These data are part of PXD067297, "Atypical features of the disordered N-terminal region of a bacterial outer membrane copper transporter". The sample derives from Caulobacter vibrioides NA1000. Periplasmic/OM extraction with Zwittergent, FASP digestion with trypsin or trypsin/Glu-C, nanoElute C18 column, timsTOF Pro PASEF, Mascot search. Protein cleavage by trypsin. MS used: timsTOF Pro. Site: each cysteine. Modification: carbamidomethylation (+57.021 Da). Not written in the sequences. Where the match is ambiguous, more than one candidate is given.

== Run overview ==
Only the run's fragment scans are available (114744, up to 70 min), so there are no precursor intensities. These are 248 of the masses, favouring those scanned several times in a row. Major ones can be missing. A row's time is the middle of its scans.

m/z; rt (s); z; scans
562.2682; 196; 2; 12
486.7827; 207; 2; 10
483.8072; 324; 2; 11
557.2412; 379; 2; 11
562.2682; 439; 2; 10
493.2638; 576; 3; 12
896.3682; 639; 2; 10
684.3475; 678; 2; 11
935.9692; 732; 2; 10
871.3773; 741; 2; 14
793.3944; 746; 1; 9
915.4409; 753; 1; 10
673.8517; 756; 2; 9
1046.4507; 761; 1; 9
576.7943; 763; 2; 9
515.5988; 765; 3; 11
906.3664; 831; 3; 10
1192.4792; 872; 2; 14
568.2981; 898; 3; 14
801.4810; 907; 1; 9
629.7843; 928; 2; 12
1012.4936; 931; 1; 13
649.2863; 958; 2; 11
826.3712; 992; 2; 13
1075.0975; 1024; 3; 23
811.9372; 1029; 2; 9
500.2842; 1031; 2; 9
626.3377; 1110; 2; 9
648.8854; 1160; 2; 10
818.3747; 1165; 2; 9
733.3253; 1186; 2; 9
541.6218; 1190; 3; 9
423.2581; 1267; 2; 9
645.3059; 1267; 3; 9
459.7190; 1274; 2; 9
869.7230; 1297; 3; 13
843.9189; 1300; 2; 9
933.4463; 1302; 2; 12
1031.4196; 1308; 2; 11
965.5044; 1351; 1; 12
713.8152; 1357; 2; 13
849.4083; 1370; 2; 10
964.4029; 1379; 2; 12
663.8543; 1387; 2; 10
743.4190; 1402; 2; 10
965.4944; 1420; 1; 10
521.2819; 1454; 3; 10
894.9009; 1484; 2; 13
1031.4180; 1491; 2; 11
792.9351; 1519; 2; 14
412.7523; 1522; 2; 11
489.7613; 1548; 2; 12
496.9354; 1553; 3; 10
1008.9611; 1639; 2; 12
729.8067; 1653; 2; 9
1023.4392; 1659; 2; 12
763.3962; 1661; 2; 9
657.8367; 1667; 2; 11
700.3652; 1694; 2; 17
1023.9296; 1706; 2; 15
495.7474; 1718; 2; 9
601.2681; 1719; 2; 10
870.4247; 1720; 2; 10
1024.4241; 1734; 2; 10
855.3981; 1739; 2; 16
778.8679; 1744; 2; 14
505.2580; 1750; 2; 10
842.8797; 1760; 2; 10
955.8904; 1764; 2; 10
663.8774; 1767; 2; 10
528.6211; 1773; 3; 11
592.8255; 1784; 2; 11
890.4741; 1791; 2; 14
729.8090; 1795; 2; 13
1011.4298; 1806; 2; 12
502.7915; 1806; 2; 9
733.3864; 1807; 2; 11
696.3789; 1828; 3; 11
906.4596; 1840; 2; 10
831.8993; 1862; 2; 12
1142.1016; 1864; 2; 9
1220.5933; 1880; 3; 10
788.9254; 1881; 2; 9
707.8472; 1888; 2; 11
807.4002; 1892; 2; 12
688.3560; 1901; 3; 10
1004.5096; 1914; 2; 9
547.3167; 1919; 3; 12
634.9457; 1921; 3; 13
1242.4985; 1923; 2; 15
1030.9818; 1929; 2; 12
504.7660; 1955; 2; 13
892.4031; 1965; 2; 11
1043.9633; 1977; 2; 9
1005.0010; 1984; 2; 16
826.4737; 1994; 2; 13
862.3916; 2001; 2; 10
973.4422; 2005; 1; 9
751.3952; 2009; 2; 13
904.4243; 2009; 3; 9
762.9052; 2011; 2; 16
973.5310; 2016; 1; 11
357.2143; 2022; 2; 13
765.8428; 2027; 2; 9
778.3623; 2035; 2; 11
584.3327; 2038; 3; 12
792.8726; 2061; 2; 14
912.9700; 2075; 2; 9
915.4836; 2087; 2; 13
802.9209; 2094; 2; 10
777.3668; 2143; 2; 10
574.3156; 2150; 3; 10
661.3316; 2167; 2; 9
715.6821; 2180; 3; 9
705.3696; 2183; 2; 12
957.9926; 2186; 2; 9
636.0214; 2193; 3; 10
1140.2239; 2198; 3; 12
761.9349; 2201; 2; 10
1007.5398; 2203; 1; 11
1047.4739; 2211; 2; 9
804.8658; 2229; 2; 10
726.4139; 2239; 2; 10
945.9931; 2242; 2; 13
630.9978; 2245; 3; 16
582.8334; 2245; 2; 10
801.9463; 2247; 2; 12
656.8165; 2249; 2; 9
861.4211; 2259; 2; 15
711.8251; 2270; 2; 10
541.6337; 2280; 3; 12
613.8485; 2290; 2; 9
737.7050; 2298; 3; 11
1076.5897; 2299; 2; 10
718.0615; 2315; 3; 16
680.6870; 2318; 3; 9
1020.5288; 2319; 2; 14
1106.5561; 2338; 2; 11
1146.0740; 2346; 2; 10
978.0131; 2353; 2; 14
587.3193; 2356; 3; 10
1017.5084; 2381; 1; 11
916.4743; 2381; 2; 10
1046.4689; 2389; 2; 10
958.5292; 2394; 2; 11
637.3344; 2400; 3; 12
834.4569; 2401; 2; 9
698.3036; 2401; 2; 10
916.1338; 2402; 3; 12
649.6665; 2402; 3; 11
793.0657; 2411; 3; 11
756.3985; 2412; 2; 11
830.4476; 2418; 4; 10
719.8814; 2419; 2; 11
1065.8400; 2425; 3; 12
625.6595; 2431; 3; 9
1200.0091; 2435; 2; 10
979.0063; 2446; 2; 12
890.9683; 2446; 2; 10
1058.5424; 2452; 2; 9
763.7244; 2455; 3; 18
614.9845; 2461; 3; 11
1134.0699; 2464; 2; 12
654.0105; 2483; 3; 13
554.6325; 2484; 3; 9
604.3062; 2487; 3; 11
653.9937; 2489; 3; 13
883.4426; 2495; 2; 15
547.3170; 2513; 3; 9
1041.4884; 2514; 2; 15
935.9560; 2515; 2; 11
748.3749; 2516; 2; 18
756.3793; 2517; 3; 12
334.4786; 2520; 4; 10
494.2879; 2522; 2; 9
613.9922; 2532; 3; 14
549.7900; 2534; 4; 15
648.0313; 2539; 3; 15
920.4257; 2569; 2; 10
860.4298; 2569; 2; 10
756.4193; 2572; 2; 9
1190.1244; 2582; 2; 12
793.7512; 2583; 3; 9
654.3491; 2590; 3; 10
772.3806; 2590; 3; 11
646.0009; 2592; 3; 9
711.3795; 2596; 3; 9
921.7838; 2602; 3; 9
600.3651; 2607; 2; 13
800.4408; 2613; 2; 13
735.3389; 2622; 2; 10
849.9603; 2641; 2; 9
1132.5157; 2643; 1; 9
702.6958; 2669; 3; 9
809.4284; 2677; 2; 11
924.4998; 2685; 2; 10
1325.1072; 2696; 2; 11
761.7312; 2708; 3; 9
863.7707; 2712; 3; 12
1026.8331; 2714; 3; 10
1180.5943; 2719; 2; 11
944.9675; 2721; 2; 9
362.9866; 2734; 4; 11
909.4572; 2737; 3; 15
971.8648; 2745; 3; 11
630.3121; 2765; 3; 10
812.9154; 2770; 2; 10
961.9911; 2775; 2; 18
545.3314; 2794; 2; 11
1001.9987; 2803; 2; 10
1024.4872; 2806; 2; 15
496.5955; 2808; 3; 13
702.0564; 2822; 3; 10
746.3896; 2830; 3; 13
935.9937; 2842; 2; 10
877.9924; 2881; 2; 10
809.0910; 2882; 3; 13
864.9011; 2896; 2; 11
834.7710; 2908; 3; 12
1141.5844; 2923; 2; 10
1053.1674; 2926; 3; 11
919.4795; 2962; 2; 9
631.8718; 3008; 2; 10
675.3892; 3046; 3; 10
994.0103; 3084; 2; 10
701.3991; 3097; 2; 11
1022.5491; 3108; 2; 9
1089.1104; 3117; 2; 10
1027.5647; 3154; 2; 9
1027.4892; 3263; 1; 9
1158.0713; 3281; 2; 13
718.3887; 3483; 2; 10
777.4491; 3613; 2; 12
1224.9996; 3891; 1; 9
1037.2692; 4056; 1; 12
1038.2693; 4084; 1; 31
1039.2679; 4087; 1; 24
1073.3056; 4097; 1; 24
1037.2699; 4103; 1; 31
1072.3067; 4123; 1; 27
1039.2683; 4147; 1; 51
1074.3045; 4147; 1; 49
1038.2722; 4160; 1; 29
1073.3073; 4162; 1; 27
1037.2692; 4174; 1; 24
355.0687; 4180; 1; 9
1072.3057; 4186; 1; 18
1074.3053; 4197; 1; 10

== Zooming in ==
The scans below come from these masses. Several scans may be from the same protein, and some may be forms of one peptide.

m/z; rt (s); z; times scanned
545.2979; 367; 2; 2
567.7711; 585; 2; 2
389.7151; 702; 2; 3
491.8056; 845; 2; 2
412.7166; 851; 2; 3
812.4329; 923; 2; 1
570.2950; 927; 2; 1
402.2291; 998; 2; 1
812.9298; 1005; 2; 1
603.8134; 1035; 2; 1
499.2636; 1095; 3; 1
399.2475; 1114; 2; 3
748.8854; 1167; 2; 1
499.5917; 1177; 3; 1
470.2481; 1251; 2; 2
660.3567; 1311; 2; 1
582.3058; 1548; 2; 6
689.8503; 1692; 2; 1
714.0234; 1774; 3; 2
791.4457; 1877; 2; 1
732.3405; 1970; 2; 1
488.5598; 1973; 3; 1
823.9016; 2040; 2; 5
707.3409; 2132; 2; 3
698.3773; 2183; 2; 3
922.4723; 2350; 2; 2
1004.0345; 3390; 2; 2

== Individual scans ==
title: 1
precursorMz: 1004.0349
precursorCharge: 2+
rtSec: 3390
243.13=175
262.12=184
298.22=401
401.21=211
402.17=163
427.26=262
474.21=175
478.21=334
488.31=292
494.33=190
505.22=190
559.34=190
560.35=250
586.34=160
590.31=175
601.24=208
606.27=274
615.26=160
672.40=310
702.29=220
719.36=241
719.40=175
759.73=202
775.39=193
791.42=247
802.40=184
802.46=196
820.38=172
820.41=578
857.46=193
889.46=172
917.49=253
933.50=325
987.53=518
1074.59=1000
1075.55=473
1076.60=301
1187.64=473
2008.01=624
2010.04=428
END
First choice: ALLEYETLSGEEIADILK
Estimated confidence: secure
Assignments: int LE (243.13); b3 (298.22); b4 (427.26); y4 (488.31); y5 (559.34); b5 (590.31); b6 (719.36); b7-H2O (802.40); b7 (820.41); b8 (933.50); y9 (987.53); y10 (1074.59); y11 (1187.64)

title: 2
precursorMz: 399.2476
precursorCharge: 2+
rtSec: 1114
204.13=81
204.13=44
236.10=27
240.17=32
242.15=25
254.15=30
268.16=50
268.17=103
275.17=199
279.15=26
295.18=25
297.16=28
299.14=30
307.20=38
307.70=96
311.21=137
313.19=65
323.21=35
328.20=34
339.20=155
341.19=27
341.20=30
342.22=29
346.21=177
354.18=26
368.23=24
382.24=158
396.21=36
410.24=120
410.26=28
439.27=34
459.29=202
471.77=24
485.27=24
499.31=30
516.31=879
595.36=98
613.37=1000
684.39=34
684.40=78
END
First choice: LAPGLAAGK
Estimated confidence: secure
Assignments: y2 (204.13); int GLA (242.15); int PGL (268.17); y3 (275.17); a4 (311.21); int GLAA (313.19); y4-H2O (328.20); b4 (339.20); y4 (346.21); int PGLAA (410.24); y5 (459.29); y6 (516.31); y7 (613.37); y8 (684.40)

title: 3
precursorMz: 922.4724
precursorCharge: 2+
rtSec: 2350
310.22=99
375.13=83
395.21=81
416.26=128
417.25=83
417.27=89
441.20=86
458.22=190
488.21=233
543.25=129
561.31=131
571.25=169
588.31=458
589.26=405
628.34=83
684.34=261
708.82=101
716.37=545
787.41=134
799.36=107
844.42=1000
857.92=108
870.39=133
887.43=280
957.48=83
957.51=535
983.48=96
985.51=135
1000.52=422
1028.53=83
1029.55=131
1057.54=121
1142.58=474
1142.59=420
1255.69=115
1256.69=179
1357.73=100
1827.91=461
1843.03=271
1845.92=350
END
First choice: MQDLTINAIGAQGDGLAR
Estimated confidence: secure
Assignments: b3 (375.13); y4 (416.26); int QDLT (458.22); b4 (488.21); b5-H2O (571.25); y6 (588.31); b5 (589.26); y13²⁺ (628.34); b6-H2O (684.34); y7 (716.37); y8 (787.41); b7-NH3 (799.36); y9 (844.42); b8-NH3 (870.39); b8 (887.43); y10 (957.51); b9-NH3 (983.48); b9 (1000.52); b10 (1057.54); y12 (1142.59); y13 (1255.69)

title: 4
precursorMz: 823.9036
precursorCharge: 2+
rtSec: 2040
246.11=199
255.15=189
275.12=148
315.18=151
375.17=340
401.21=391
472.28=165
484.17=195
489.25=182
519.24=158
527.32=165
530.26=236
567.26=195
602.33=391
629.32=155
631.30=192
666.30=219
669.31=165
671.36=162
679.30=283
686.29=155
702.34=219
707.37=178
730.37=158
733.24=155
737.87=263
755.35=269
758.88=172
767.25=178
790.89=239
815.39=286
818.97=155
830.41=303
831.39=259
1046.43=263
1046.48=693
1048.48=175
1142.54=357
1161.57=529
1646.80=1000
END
First choice: LTSWLSEQATEPER
Estimated confidence: probable
Assignments: int TSW (375.17); y3 (401.21); y4 (530.26); y5 (631.30); y6 (702.34); prec-NH3²⁺ (815.39); y7 (830.41); y9 (1046.48); y10-NH3 (1142.54); prec (1646.80)

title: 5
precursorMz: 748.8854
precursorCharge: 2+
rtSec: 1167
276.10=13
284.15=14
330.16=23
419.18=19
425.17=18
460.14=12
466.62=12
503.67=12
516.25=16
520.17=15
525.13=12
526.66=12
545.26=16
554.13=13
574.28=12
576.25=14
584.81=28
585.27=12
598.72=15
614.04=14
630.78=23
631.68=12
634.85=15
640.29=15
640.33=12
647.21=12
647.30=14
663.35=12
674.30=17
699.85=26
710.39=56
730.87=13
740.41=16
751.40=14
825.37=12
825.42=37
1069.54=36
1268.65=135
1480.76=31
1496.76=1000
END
First choice: VETVDKN(deam)GTTLYR
Estimated confidence: uncertain
Assignments: b3 (330.16); y6 (710.39); y7 (825.42); y11 (1268.65); prec (1496.76)

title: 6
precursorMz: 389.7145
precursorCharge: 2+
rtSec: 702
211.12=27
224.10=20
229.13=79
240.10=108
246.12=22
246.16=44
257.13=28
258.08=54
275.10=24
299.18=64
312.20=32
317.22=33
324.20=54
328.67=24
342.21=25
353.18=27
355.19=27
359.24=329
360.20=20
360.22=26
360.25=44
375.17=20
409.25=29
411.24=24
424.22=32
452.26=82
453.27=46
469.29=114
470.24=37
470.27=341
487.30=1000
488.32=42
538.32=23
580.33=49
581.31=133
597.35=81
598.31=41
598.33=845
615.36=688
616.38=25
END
First choice: GAYAGLAR
Estimated confidence: uncertain
Assignments: y2-NH3 (229.13); y2 (246.16); y3-NH3 (342.21); y3 (359.24); y5-NH3 (470.27); y5 (487.30)

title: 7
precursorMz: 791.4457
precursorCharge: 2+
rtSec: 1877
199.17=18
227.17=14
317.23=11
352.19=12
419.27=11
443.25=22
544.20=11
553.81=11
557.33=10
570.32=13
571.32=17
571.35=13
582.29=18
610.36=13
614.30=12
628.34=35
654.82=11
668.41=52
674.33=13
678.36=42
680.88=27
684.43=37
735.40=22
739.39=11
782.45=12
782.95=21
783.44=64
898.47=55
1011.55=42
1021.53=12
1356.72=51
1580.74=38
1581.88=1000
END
First choice: ILTDKIDDLHTLGK
Estimated confidence: probable
Assignments: b4 (443.25); y10²⁺ (570.32); b5 (571.35); y6 (668.41); y12²⁺ (678.36); b12-H2O²⁺ (680.88); b6 (684.43); prec-H2O²⁺ (782.45); prec-NH3²⁺ (782.95); y7 (783.44); y8 (898.47); y9 (1011.55); prec (1581.88)

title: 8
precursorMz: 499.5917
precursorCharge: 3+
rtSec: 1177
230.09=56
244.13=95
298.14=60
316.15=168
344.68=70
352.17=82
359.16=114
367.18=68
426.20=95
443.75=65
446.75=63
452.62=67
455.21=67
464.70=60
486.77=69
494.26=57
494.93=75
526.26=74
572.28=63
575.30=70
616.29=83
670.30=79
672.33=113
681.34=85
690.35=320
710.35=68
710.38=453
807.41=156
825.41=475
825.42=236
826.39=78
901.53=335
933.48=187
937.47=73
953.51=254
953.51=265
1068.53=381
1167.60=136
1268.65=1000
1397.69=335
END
First choice: VETVDKN(deam)GTTLYR
Estimated confidence: secure
Assignments: int DK (244.13); int DKN(deam) (359.16); y9-NH3²⁺ (526.26); y10-H2O²⁺ (575.30); y12-H2O²⁺ (690.35); y6 (710.38); y7 (825.41); b8-H2O (826.39); y8 (953.51); y9 (1068.53); y10 (1167.60); y11 (1268.65); y12 (1397.69)

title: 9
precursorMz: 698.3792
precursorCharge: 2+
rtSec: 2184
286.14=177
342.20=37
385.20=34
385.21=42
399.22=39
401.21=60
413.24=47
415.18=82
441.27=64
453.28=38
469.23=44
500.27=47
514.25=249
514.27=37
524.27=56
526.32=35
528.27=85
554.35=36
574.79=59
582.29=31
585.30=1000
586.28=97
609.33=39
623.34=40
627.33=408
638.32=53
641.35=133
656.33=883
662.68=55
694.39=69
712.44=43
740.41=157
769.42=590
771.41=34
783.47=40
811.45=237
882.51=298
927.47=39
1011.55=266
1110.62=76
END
First choice: GEVVEILAPSPER
Estimated confidence: secure
Assignments: b3 (286.14); b4 (385.21); y3 (401.21); int VVEI (441.27); b5 (514.25); y5 (585.30); b6-H2O (609.33); b6 (627.33); y6-H2O (638.32); y6 (656.33); b7 (740.41); y7 (769.42); a8 (783.47); b8 (811.45); y8 (882.51); y9 (1011.55); y10 (1110.62)

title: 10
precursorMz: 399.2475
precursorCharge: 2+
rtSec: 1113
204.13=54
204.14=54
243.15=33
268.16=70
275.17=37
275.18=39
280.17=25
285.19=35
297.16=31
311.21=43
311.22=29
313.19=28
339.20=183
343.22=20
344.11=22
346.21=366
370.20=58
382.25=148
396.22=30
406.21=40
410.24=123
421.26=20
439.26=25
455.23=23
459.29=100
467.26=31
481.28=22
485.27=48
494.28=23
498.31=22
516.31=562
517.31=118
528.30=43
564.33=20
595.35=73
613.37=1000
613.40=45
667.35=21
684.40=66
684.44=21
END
The same precursor as scan 2 and at about the same time. Shared peaks include scan 2's b4, y2, y3, y4, y5, y6, y7 and y8.
First choice: LAPGLAAGK
Estimated confidence: secure
Assignments: y2 (204.13); y3 (275.17); a4 (311.21); int GLAA (313.19); b4 (339.20); y4 (346.21); int PGLAA (410.24); y5 (459.29); int PGLAAG (467.26); y6 (516.31); y7 (613.37); y8 (684.40)

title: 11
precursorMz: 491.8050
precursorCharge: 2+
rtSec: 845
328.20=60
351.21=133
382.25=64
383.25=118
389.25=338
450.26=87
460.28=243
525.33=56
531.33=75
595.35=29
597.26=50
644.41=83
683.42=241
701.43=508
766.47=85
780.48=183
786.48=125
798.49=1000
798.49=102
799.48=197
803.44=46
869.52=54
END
Compared with scan 2, this peptide measures about 185.11 Da heavier. Shifted by that mass: scan 2's y2 to 389.25 (y4 here), y3 to 460.28 (y5 here), y4 to 531.33 (y6 here), y5 to 644.41 (y7 here), y6 to 701.43 (y8 here).
First choice: LAPGLAAGKGK
Estimated confidence: secure
Assignments: int AAGK (328.20); y8²⁺ (351.21); y4 (389.25); y5 (460.28); y6 (531.33); y7 (644.41); y8 (701.43); y9 (798.49); y10 (869.52)

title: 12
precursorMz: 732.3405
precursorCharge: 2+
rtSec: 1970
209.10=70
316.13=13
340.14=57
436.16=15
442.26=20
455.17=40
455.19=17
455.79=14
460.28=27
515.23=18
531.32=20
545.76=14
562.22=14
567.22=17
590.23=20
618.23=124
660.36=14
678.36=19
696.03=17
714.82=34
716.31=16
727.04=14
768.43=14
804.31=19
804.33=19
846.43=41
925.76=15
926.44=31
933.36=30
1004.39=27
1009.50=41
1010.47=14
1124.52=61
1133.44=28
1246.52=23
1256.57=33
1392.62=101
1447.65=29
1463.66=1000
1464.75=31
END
First choice: AHMDYWEAELAK
Estimated confidence: probable
Assignments: b2 (209.10); b3 (340.14); y4-H2O (442.26); b4 (455.17); y4 (460.28); y5 (531.32); b9²⁺ (567.22); b5 (618.23); y6 (660.36); b6 (804.31); y7 (846.43); b7 (933.36); b8 (1004.39); y8 (1009.50); y9 (1124.52); b9 (1133.44); b10 (1246.52); y11 (1392.62); prec (1463.66)

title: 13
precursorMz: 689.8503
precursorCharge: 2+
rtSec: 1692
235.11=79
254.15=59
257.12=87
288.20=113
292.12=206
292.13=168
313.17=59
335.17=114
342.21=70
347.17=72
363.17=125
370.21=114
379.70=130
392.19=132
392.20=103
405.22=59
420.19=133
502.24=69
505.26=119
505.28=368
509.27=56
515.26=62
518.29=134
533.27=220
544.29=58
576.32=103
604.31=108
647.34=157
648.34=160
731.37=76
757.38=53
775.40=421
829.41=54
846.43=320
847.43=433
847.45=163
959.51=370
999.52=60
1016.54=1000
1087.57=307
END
First choice: GAYAGLAQEETLR
Estimated confidence: secure
Assignments: int AY (235.11); y2 (288.20); b3 (292.13); a4 (335.17); b4 (363.17); int GLAQ (370.21); a5 (392.19); b5 (420.19); b6-H2O (515.26); y4 (518.29); b6 (533.27); y10²⁺ (544.29); a7 (576.32); b7 (604.31); y5 (647.34); y6-H2O (757.38); y6 (775.40); y7-NH3 (829.41); y7 (846.43); y8 (959.51); y9-NH3 (999.52); y9 (1016.54); y10 (1087.57)

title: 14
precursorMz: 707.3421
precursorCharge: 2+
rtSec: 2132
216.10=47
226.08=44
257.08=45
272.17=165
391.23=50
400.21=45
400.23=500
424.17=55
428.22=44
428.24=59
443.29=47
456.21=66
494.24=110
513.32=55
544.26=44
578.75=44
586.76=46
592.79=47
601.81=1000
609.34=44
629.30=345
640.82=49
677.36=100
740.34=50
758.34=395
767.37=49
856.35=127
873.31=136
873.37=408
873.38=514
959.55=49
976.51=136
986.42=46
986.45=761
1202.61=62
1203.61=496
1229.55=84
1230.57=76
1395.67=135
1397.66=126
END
First choice: ALGWLDENDQPR
Estimated confidence: secure
Assignments: y2 (272.17); y3 (400.23); y9²⁺ (586.76); y5 (629.30); y6-H2O (740.34); y6 (758.34); b7-H2O (767.37); y7-NH3 (856.35); y7 (873.37); y8 (986.45); y10 (1229.55)
Probably co-isolated: LVPEGIEGQTPFK (2+), giving y3 (391.23); y6 (677.36); y9 (976.51); y11 (1202.61)

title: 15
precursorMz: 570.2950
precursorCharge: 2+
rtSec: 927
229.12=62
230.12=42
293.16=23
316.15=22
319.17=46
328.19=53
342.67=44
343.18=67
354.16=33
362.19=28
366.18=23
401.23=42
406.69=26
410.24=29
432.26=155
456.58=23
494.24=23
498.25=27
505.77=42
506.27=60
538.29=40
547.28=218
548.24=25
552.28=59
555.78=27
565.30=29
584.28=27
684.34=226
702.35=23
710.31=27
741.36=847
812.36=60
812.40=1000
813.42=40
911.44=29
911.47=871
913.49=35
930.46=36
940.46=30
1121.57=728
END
First choice: EVVAGHDLSGR
Estimated confidence: secure
Assignments: b2 (229.12); int DLS (316.15); y3 (319.17); b3 (328.19); y6²⁺ (342.67); y7-H2O²⁺ (362.19); int HDL (366.18); y4 (432.26); y10²⁺ (505.77); y5 (547.28); y6 (684.34); y7 (741.36); y8 (812.40); y9 (911.47)

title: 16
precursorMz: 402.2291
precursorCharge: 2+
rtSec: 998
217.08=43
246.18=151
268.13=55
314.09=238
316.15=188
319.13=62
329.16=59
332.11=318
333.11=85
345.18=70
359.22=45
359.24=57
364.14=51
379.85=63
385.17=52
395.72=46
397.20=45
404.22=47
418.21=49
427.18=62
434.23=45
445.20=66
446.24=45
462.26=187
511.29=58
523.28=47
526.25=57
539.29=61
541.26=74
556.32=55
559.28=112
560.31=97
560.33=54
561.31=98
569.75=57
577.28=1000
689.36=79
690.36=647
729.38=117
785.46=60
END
First choice: LIDSEVK
Estimated confidence: probable
Assignments: y2 (246.18); int IDS (316.15); int DSE (332.11); y4 (462.26); y5-H2O (559.28); y5 (577.28); y6 (690.36)

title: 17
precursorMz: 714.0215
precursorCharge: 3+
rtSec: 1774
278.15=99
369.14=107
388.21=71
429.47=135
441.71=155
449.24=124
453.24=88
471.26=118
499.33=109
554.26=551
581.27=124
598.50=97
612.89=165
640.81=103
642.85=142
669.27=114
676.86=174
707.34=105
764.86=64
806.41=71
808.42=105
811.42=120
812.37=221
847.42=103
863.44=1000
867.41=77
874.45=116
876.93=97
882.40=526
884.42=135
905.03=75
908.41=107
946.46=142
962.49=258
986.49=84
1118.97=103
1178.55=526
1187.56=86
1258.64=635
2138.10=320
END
First choice: DGVRGPNDAPQAVGTEVAQMK
Estimated confidence: probable
Assignments: y2 (278.15); b9²⁺ (441.71); int PQAVG (453.24); b11²⁺ (554.26); b12-NH3²⁺ (581.27); y7 (806.41); y8 (863.44); b9 (882.40); y9 (962.49); b12 (1178.55); y12 (1258.64)

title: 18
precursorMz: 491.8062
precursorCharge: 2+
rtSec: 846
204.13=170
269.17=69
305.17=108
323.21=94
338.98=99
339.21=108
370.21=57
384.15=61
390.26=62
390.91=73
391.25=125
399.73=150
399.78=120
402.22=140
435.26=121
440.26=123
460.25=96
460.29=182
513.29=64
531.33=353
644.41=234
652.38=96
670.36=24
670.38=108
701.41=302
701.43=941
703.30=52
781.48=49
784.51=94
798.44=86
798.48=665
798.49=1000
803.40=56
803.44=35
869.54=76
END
The same precursor as scan 11 and at about the same time. Shared peaks include that scan's y5, y6, y7, y8 and y9.
First choice: LAPGLAAGKGK
Estimated confidence: secure
Assignments: y2 (204.13); b4 (339.21); y10²⁺ (435.26); y5 (460.29); y6 (531.33); y7 (644.41); y8 (701.43); y9 (798.48)

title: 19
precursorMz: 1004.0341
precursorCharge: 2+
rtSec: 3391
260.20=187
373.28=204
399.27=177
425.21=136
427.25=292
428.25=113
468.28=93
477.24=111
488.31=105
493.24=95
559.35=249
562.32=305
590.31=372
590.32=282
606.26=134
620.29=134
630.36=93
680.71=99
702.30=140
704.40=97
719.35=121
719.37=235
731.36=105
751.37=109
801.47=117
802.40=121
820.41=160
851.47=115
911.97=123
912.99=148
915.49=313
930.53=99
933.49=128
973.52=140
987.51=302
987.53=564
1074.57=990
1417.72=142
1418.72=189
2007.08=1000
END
The same precursor as scan 1 and at about the same time. Recurring here: that scan's b5, b6, b7, b8, y4, y5, y9 and y10.
First choice: ALLEYETLSGEEIADILK
Estimated confidence: secure
Assignments: y2 (260.20); y3 (373.28); b4 (427.25); y4 (488.31); y5 (559.35); a5 (562.32); b5 (590.32); b6 (719.37); y7 (801.47); b7-H2O (802.40); b7 (820.41); y16²⁺ (911.97); b8-H2O (915.49); b8 (933.49); y9 (987.53); y10 (1074.57); y13 (1417.72); y13 M+1 (1418.72)

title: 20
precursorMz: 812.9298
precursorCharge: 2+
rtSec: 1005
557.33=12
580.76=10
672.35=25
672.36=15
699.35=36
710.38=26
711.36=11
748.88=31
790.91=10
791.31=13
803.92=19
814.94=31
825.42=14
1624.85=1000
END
First choice: KVETVDKN(deam)GTTLYR
Estimated confidence: probable
Assignments: b5 (557.33); b6 (672.36); y12²⁺ (699.35); y6 (710.38); y13²⁺ (748.88); prec-H2O²⁺ (803.92); y7 (825.42); prec (1624.85)

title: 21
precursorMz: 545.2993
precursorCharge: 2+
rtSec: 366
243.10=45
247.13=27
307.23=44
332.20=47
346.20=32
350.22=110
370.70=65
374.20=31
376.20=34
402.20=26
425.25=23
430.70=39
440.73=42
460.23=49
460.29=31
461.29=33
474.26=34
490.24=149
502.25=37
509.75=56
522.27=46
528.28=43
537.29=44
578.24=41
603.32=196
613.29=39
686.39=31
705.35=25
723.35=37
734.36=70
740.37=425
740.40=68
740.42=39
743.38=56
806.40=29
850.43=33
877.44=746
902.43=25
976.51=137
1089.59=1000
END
First choice: IVHHLNNSR
Estimated confidence: secure
Assignments: b3-H2O (332.20); b3 (350.22); y6²⁺ (370.70); int VHH (374.20); y7-NH3²⁺ (430.70); y4 (490.24); y5 (603.32); y6-NH3 (723.35); y6 (740.37); y7 (877.44); y8 (976.51)

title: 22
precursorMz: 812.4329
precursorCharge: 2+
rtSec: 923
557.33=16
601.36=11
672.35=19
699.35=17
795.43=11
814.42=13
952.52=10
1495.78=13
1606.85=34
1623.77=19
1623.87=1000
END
First choice: KVETVDKNGTTLYR
Estimated confidence: uncertain
Assignments: b5 (557.33); b6 (672.35); y8 (952.52); y13 (1495.78); prec (1623.87)

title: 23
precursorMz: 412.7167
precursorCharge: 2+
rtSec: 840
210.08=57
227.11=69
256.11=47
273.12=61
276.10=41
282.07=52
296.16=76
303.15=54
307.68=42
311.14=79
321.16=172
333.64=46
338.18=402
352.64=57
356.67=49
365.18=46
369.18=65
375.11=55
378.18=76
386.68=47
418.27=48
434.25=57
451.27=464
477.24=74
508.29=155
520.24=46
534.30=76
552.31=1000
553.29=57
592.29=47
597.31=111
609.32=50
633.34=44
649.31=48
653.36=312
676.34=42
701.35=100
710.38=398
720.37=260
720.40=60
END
First choice: NGTTLYR
Estimated confidence: secure
Assignments: b3 (273.12); y2-NH3 (321.16); y2 (338.18); y3 (451.27); y4-H2O (534.30); y4 (552.31); y5 (653.36); y6 (710.38)

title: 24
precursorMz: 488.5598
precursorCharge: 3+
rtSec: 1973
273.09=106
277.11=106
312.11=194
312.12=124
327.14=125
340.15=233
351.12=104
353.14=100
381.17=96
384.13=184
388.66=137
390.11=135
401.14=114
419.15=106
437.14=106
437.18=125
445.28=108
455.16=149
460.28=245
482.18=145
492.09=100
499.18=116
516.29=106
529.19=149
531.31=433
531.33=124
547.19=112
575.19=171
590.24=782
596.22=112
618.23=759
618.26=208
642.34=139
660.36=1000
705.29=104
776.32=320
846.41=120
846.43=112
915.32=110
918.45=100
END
Same neutral mass as scan 12, in a different charge state and at about the same time. The peaks in common include scan 12's b3, b5, y4, y5, y6 and y7.
First choice: AHMDYWEAELAK
Estimated confidence: secure
Assignments: b3 (340.15); y4 (460.28); y5 (531.31); a5 (590.24); b5 (618.23); y6-H2O (642.34); y6 (660.36); y7 (846.43)

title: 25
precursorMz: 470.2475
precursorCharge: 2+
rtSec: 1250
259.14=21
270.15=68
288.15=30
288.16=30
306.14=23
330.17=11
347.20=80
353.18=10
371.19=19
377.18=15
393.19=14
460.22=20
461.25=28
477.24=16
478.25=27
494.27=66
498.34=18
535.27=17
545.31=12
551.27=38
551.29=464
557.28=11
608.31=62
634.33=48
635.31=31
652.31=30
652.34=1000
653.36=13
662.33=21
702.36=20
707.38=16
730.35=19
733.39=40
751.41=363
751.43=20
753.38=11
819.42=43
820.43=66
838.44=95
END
First choice: TSVTGFATR
Estimated confidence: secure
Assignments: y2-NH3 (259.14); b3-H2O (270.15); b3 (288.16); int TGF (306.14); y3-NH3 (330.17); y3 (347.20); b4-H2O (371.19); prec-H2O²⁺ (461.25); y4-NH3 (477.24); y4 (494.27); y5 (551.29); y6-H2O (634.33); y6-NH3 (635.31); y6 (652.34); y7-H2O (733.39); y7 (751.41); y8-H2O (820.43); y8 (838.44)

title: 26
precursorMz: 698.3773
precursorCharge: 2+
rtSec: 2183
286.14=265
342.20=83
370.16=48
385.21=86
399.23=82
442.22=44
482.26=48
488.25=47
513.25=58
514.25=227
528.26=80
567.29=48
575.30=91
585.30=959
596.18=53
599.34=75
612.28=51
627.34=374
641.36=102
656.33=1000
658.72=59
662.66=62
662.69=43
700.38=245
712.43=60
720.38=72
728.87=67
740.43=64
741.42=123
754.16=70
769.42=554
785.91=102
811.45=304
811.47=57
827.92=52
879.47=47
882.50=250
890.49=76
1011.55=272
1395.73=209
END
The same precursor as scan 9 and at about the same time. Recurring here: scan 9's b6, b7, b8, y5, y6, y7, y8 and y9.
First choice: GEVVEILAPSPER
Estimated confidence: secure
Assignments: b3 (286.14); int VEI (342.20); b4 (385.21); y4 (488.25); b5 (514.25); y5-H2O (567.29); y5 (585.30); a6 (599.34); b6 (627.34); y6 (656.33); b7 (740.43); y7 (769.42); b8 (811.45); y8 (882.50); b9-H2O (890.49); y9 (1011.55)

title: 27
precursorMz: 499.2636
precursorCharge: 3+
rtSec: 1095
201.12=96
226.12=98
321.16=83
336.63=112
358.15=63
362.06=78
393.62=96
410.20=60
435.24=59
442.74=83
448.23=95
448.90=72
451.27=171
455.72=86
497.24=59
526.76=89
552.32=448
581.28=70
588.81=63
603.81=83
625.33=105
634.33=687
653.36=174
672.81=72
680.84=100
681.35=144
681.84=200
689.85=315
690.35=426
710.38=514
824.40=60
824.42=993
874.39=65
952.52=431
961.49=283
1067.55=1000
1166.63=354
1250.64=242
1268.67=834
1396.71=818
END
Against scan 8, the neutral mass is about 0.98 Da lighter. The peaks in common include that scan's y6. Moved by the same mass: scan 8's y7 to 824.42, y8 to 952.52, y9 to 1067.55, y10 to 1166.63, y12 to 1396.71.
First choice: VETVDKNGTTLYR
Estimated confidence: secure
Assignments: a2 (201.12); y2-NH3 (321.16); y3 (451.27); y4 (552.32); y11-H2O²⁺ (625.33); y11²⁺ (634.33); y5 (653.36); y12-H2O²⁺ (689.85); y12-NH3²⁺ (690.35); y6 (710.38); y7 (824.42); y8 (952.52); y9 (1067.55); y10 (1166.63); y11-NH3 (1250.64); y12 (1396.71)

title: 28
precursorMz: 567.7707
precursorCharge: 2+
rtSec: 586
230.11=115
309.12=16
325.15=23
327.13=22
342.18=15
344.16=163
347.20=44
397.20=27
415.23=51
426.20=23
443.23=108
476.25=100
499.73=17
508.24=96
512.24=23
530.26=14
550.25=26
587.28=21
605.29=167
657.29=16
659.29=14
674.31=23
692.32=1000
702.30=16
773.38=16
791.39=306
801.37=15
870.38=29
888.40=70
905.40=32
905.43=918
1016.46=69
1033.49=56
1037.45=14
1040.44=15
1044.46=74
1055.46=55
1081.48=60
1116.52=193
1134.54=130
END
First choice: TQNVSEETAR
Estimated confidence: secure
Assignments: b2 (230.11); b3-NH3 (327.13); int QNV (342.18); b3 (344.16); y3 (347.20); a4 (415.23); b4-NH3 (426.20); b4 (443.23); y4 (476.25); y9-H2O²⁺ (508.24); b5 (530.26); y5-H2O (587.28); y5 (605.29); y6-H2O (674.31); y6 (692.32); y7-H2O (773.38); y7 (791.39); y8-NH3 (888.40); y8 (905.43); y9-NH3 (1016.46); y9 (1033.49); prec (1134.54)

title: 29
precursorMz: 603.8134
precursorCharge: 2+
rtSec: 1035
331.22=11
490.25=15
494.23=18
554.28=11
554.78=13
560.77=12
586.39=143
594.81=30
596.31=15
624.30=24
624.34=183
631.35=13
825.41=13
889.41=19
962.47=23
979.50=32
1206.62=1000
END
First choice: VQYGLDEARR
Estimated confidence: probable
Assignments: y2 (331.22); y8²⁺ (490.25); y9²⁺ (554.28); y9²⁺ M+1 (554.78); prec-H2O²⁺ (594.81); y8-NH3 (962.47); y8 (979.50); prec (1206.62)

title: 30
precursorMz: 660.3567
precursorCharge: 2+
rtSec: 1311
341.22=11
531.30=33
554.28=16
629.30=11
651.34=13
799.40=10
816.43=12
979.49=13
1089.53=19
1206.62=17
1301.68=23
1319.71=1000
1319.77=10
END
First choice: LVQYGLDEARR
Estimated confidence: probable
Assignments: b3 (341.22); y4 (531.30); y9²⁺ (554.28); y5-NH3 (629.30); prec-H2O²⁺ (651.34); y7-NH3 (799.40); y7 (816.43); y8 (979.49); y10 (1206.62); prec (1319.71)

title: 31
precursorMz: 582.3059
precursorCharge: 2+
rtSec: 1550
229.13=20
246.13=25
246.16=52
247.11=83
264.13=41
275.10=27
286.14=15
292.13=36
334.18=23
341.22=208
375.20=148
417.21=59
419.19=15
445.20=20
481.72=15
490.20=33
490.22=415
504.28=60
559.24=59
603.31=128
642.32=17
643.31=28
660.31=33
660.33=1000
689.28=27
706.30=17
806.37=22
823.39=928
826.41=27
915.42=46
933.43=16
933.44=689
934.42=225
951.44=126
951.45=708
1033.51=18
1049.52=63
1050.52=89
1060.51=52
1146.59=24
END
Relative to scan 30, this peptide measures about 156.10 Da lighter. Shared peaks include scan 30's b3. Shifted by that mass: scan 30's y4 to 375.20 (y3 here), y7 to 660.33 (y6 here), y8 to 823.39 (y7 here), y10 to 1050.52 (y9 here).
First choice: LVQYGLDEAR
Estimated confidence: secure
Assignments: y2-NH3 (229.13); y2 (246.16); int QY-CO (264.13); int GLD (286.14); int QY (292.13); b3 (341.22); y3 (375.20); y4 (490.22); b4 (504.28); y5 (603.31); y6-H2O (642.32); y6 (660.33); y7-NH3 (806.37); y7 (823.39); y8-H2O (933.44); y8-NH3 (934.42); y8 (951.45); y9 (1050.52)

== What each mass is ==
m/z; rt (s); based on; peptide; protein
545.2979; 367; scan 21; IVHHLNNSR; glutathione transferase (A0A0H3CAC6)
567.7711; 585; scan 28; TQNVSEETAR; ftsH
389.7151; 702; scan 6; GAYAGLAR (uncertain); a variant or close relative of Phosphoglycerate mutase family protein (A0A0H3C7A6), if the peptide is right
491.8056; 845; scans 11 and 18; LAPGLAAGKGK; ftsN
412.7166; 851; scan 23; NGTTLYR; ftsN
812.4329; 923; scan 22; KVETVDKNGTTLYR (uncertain); ftsN, if the peptide is right
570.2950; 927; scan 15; EVVAGHDLSGR; Probable oxidoreductase (A0A0H3C6R5)
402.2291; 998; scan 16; LIDSEVK; ftsH
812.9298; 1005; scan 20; KVETVDKN(deam)GTTLYR; ftsN
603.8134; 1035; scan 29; VQYGLDEARR; ftsH
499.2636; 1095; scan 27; VETVDKNGTTLYR; ftsN
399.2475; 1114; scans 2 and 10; LAPGLAAGK; ftsN
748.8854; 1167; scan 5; VETVDKN(deam)GTTLYR (only a guess); ftsN, if the peptide is right
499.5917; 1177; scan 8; VETVDKN(deam)GTTLYR; ftsN
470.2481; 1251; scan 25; TSVTGFATR; ftsN
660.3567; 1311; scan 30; LVQYGLDEARR; ftsH
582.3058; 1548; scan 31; LVQYGLDEAR; ftsH
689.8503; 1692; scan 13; GAYAGLAQEETLR; Phosphoglycerate mutase family protein (A0A0H3C7A6)
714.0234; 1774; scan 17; DGVRGPNDAPQAVGTEVAQMK; ftsN
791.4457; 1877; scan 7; ILTDKIDDLHTLGK; ftsH
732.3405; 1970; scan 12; AHMDYWEAELAK; glutathione transferase (A0A0H3CAC6)
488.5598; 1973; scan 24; AHMDYWEAELAK; glutathione transferase (A0A0H3CAC6)
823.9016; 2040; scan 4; LTSWLSEQATEPER; Phosphoglycerate mutase family protein (A0A0H3C7A6)
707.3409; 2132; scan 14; ALGWLDENDQPR; Probable oxidoreductase (A0A0H3C6R5)
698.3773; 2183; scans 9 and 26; GEVVEILAPSPER; CC_1326
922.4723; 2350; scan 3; MQDLTINAIGAQGDGLAR; CC_1326
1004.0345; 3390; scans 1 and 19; ALLEYETLSGEEIADILK; ftsH

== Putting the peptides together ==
- Scans 1, 7, 16, 19, 28, 29, 30 and 31: 7 peptides of ATP-dependent zinc metalloprotease FtsH (ftsH, B8H444). These scans cover residues 533-549 and 551-593 of its 626 residues.
- Scans 2, 8, 10, 11, 17, 18, 20, 23, 25 and 27: 7 peptides of Cell division protein FtsN (ftsN, B8GX61). These scans cover residues 55-75 and 213-246 of its 266 residues. Scans 5 and 22 may belong here too.
- Scans 3, 9 and 26: 2 peptides of Uncharacterized RNA methyltransferase CC_1326 (CC_1326, Q9A8M7). These scans cover residues 1-18 and 45-57 of its 415 residues.
- Scans 4 and 13: 2 peptides of Phosphoglycerate mutase family protein (CCNA_01413, A0A0H3C7A6). These scans cover residues 130-143 and 159-171 of its 199 residues. Scan 6 may belong here too.
- Scans 12, 21 and 24: 2 peptides of glutathione transferase (CCNA_02936, A0A0H3CAC6). These scans cover residues 3-11 and 148-159 of its 220 residues.
- Scans 14 and 15: 2 peptides of Probable oxidoreductase (CCNA_00403, A0A0H3C6R5). These scans cover residues 17-27 and 239-250 of its 323 residues.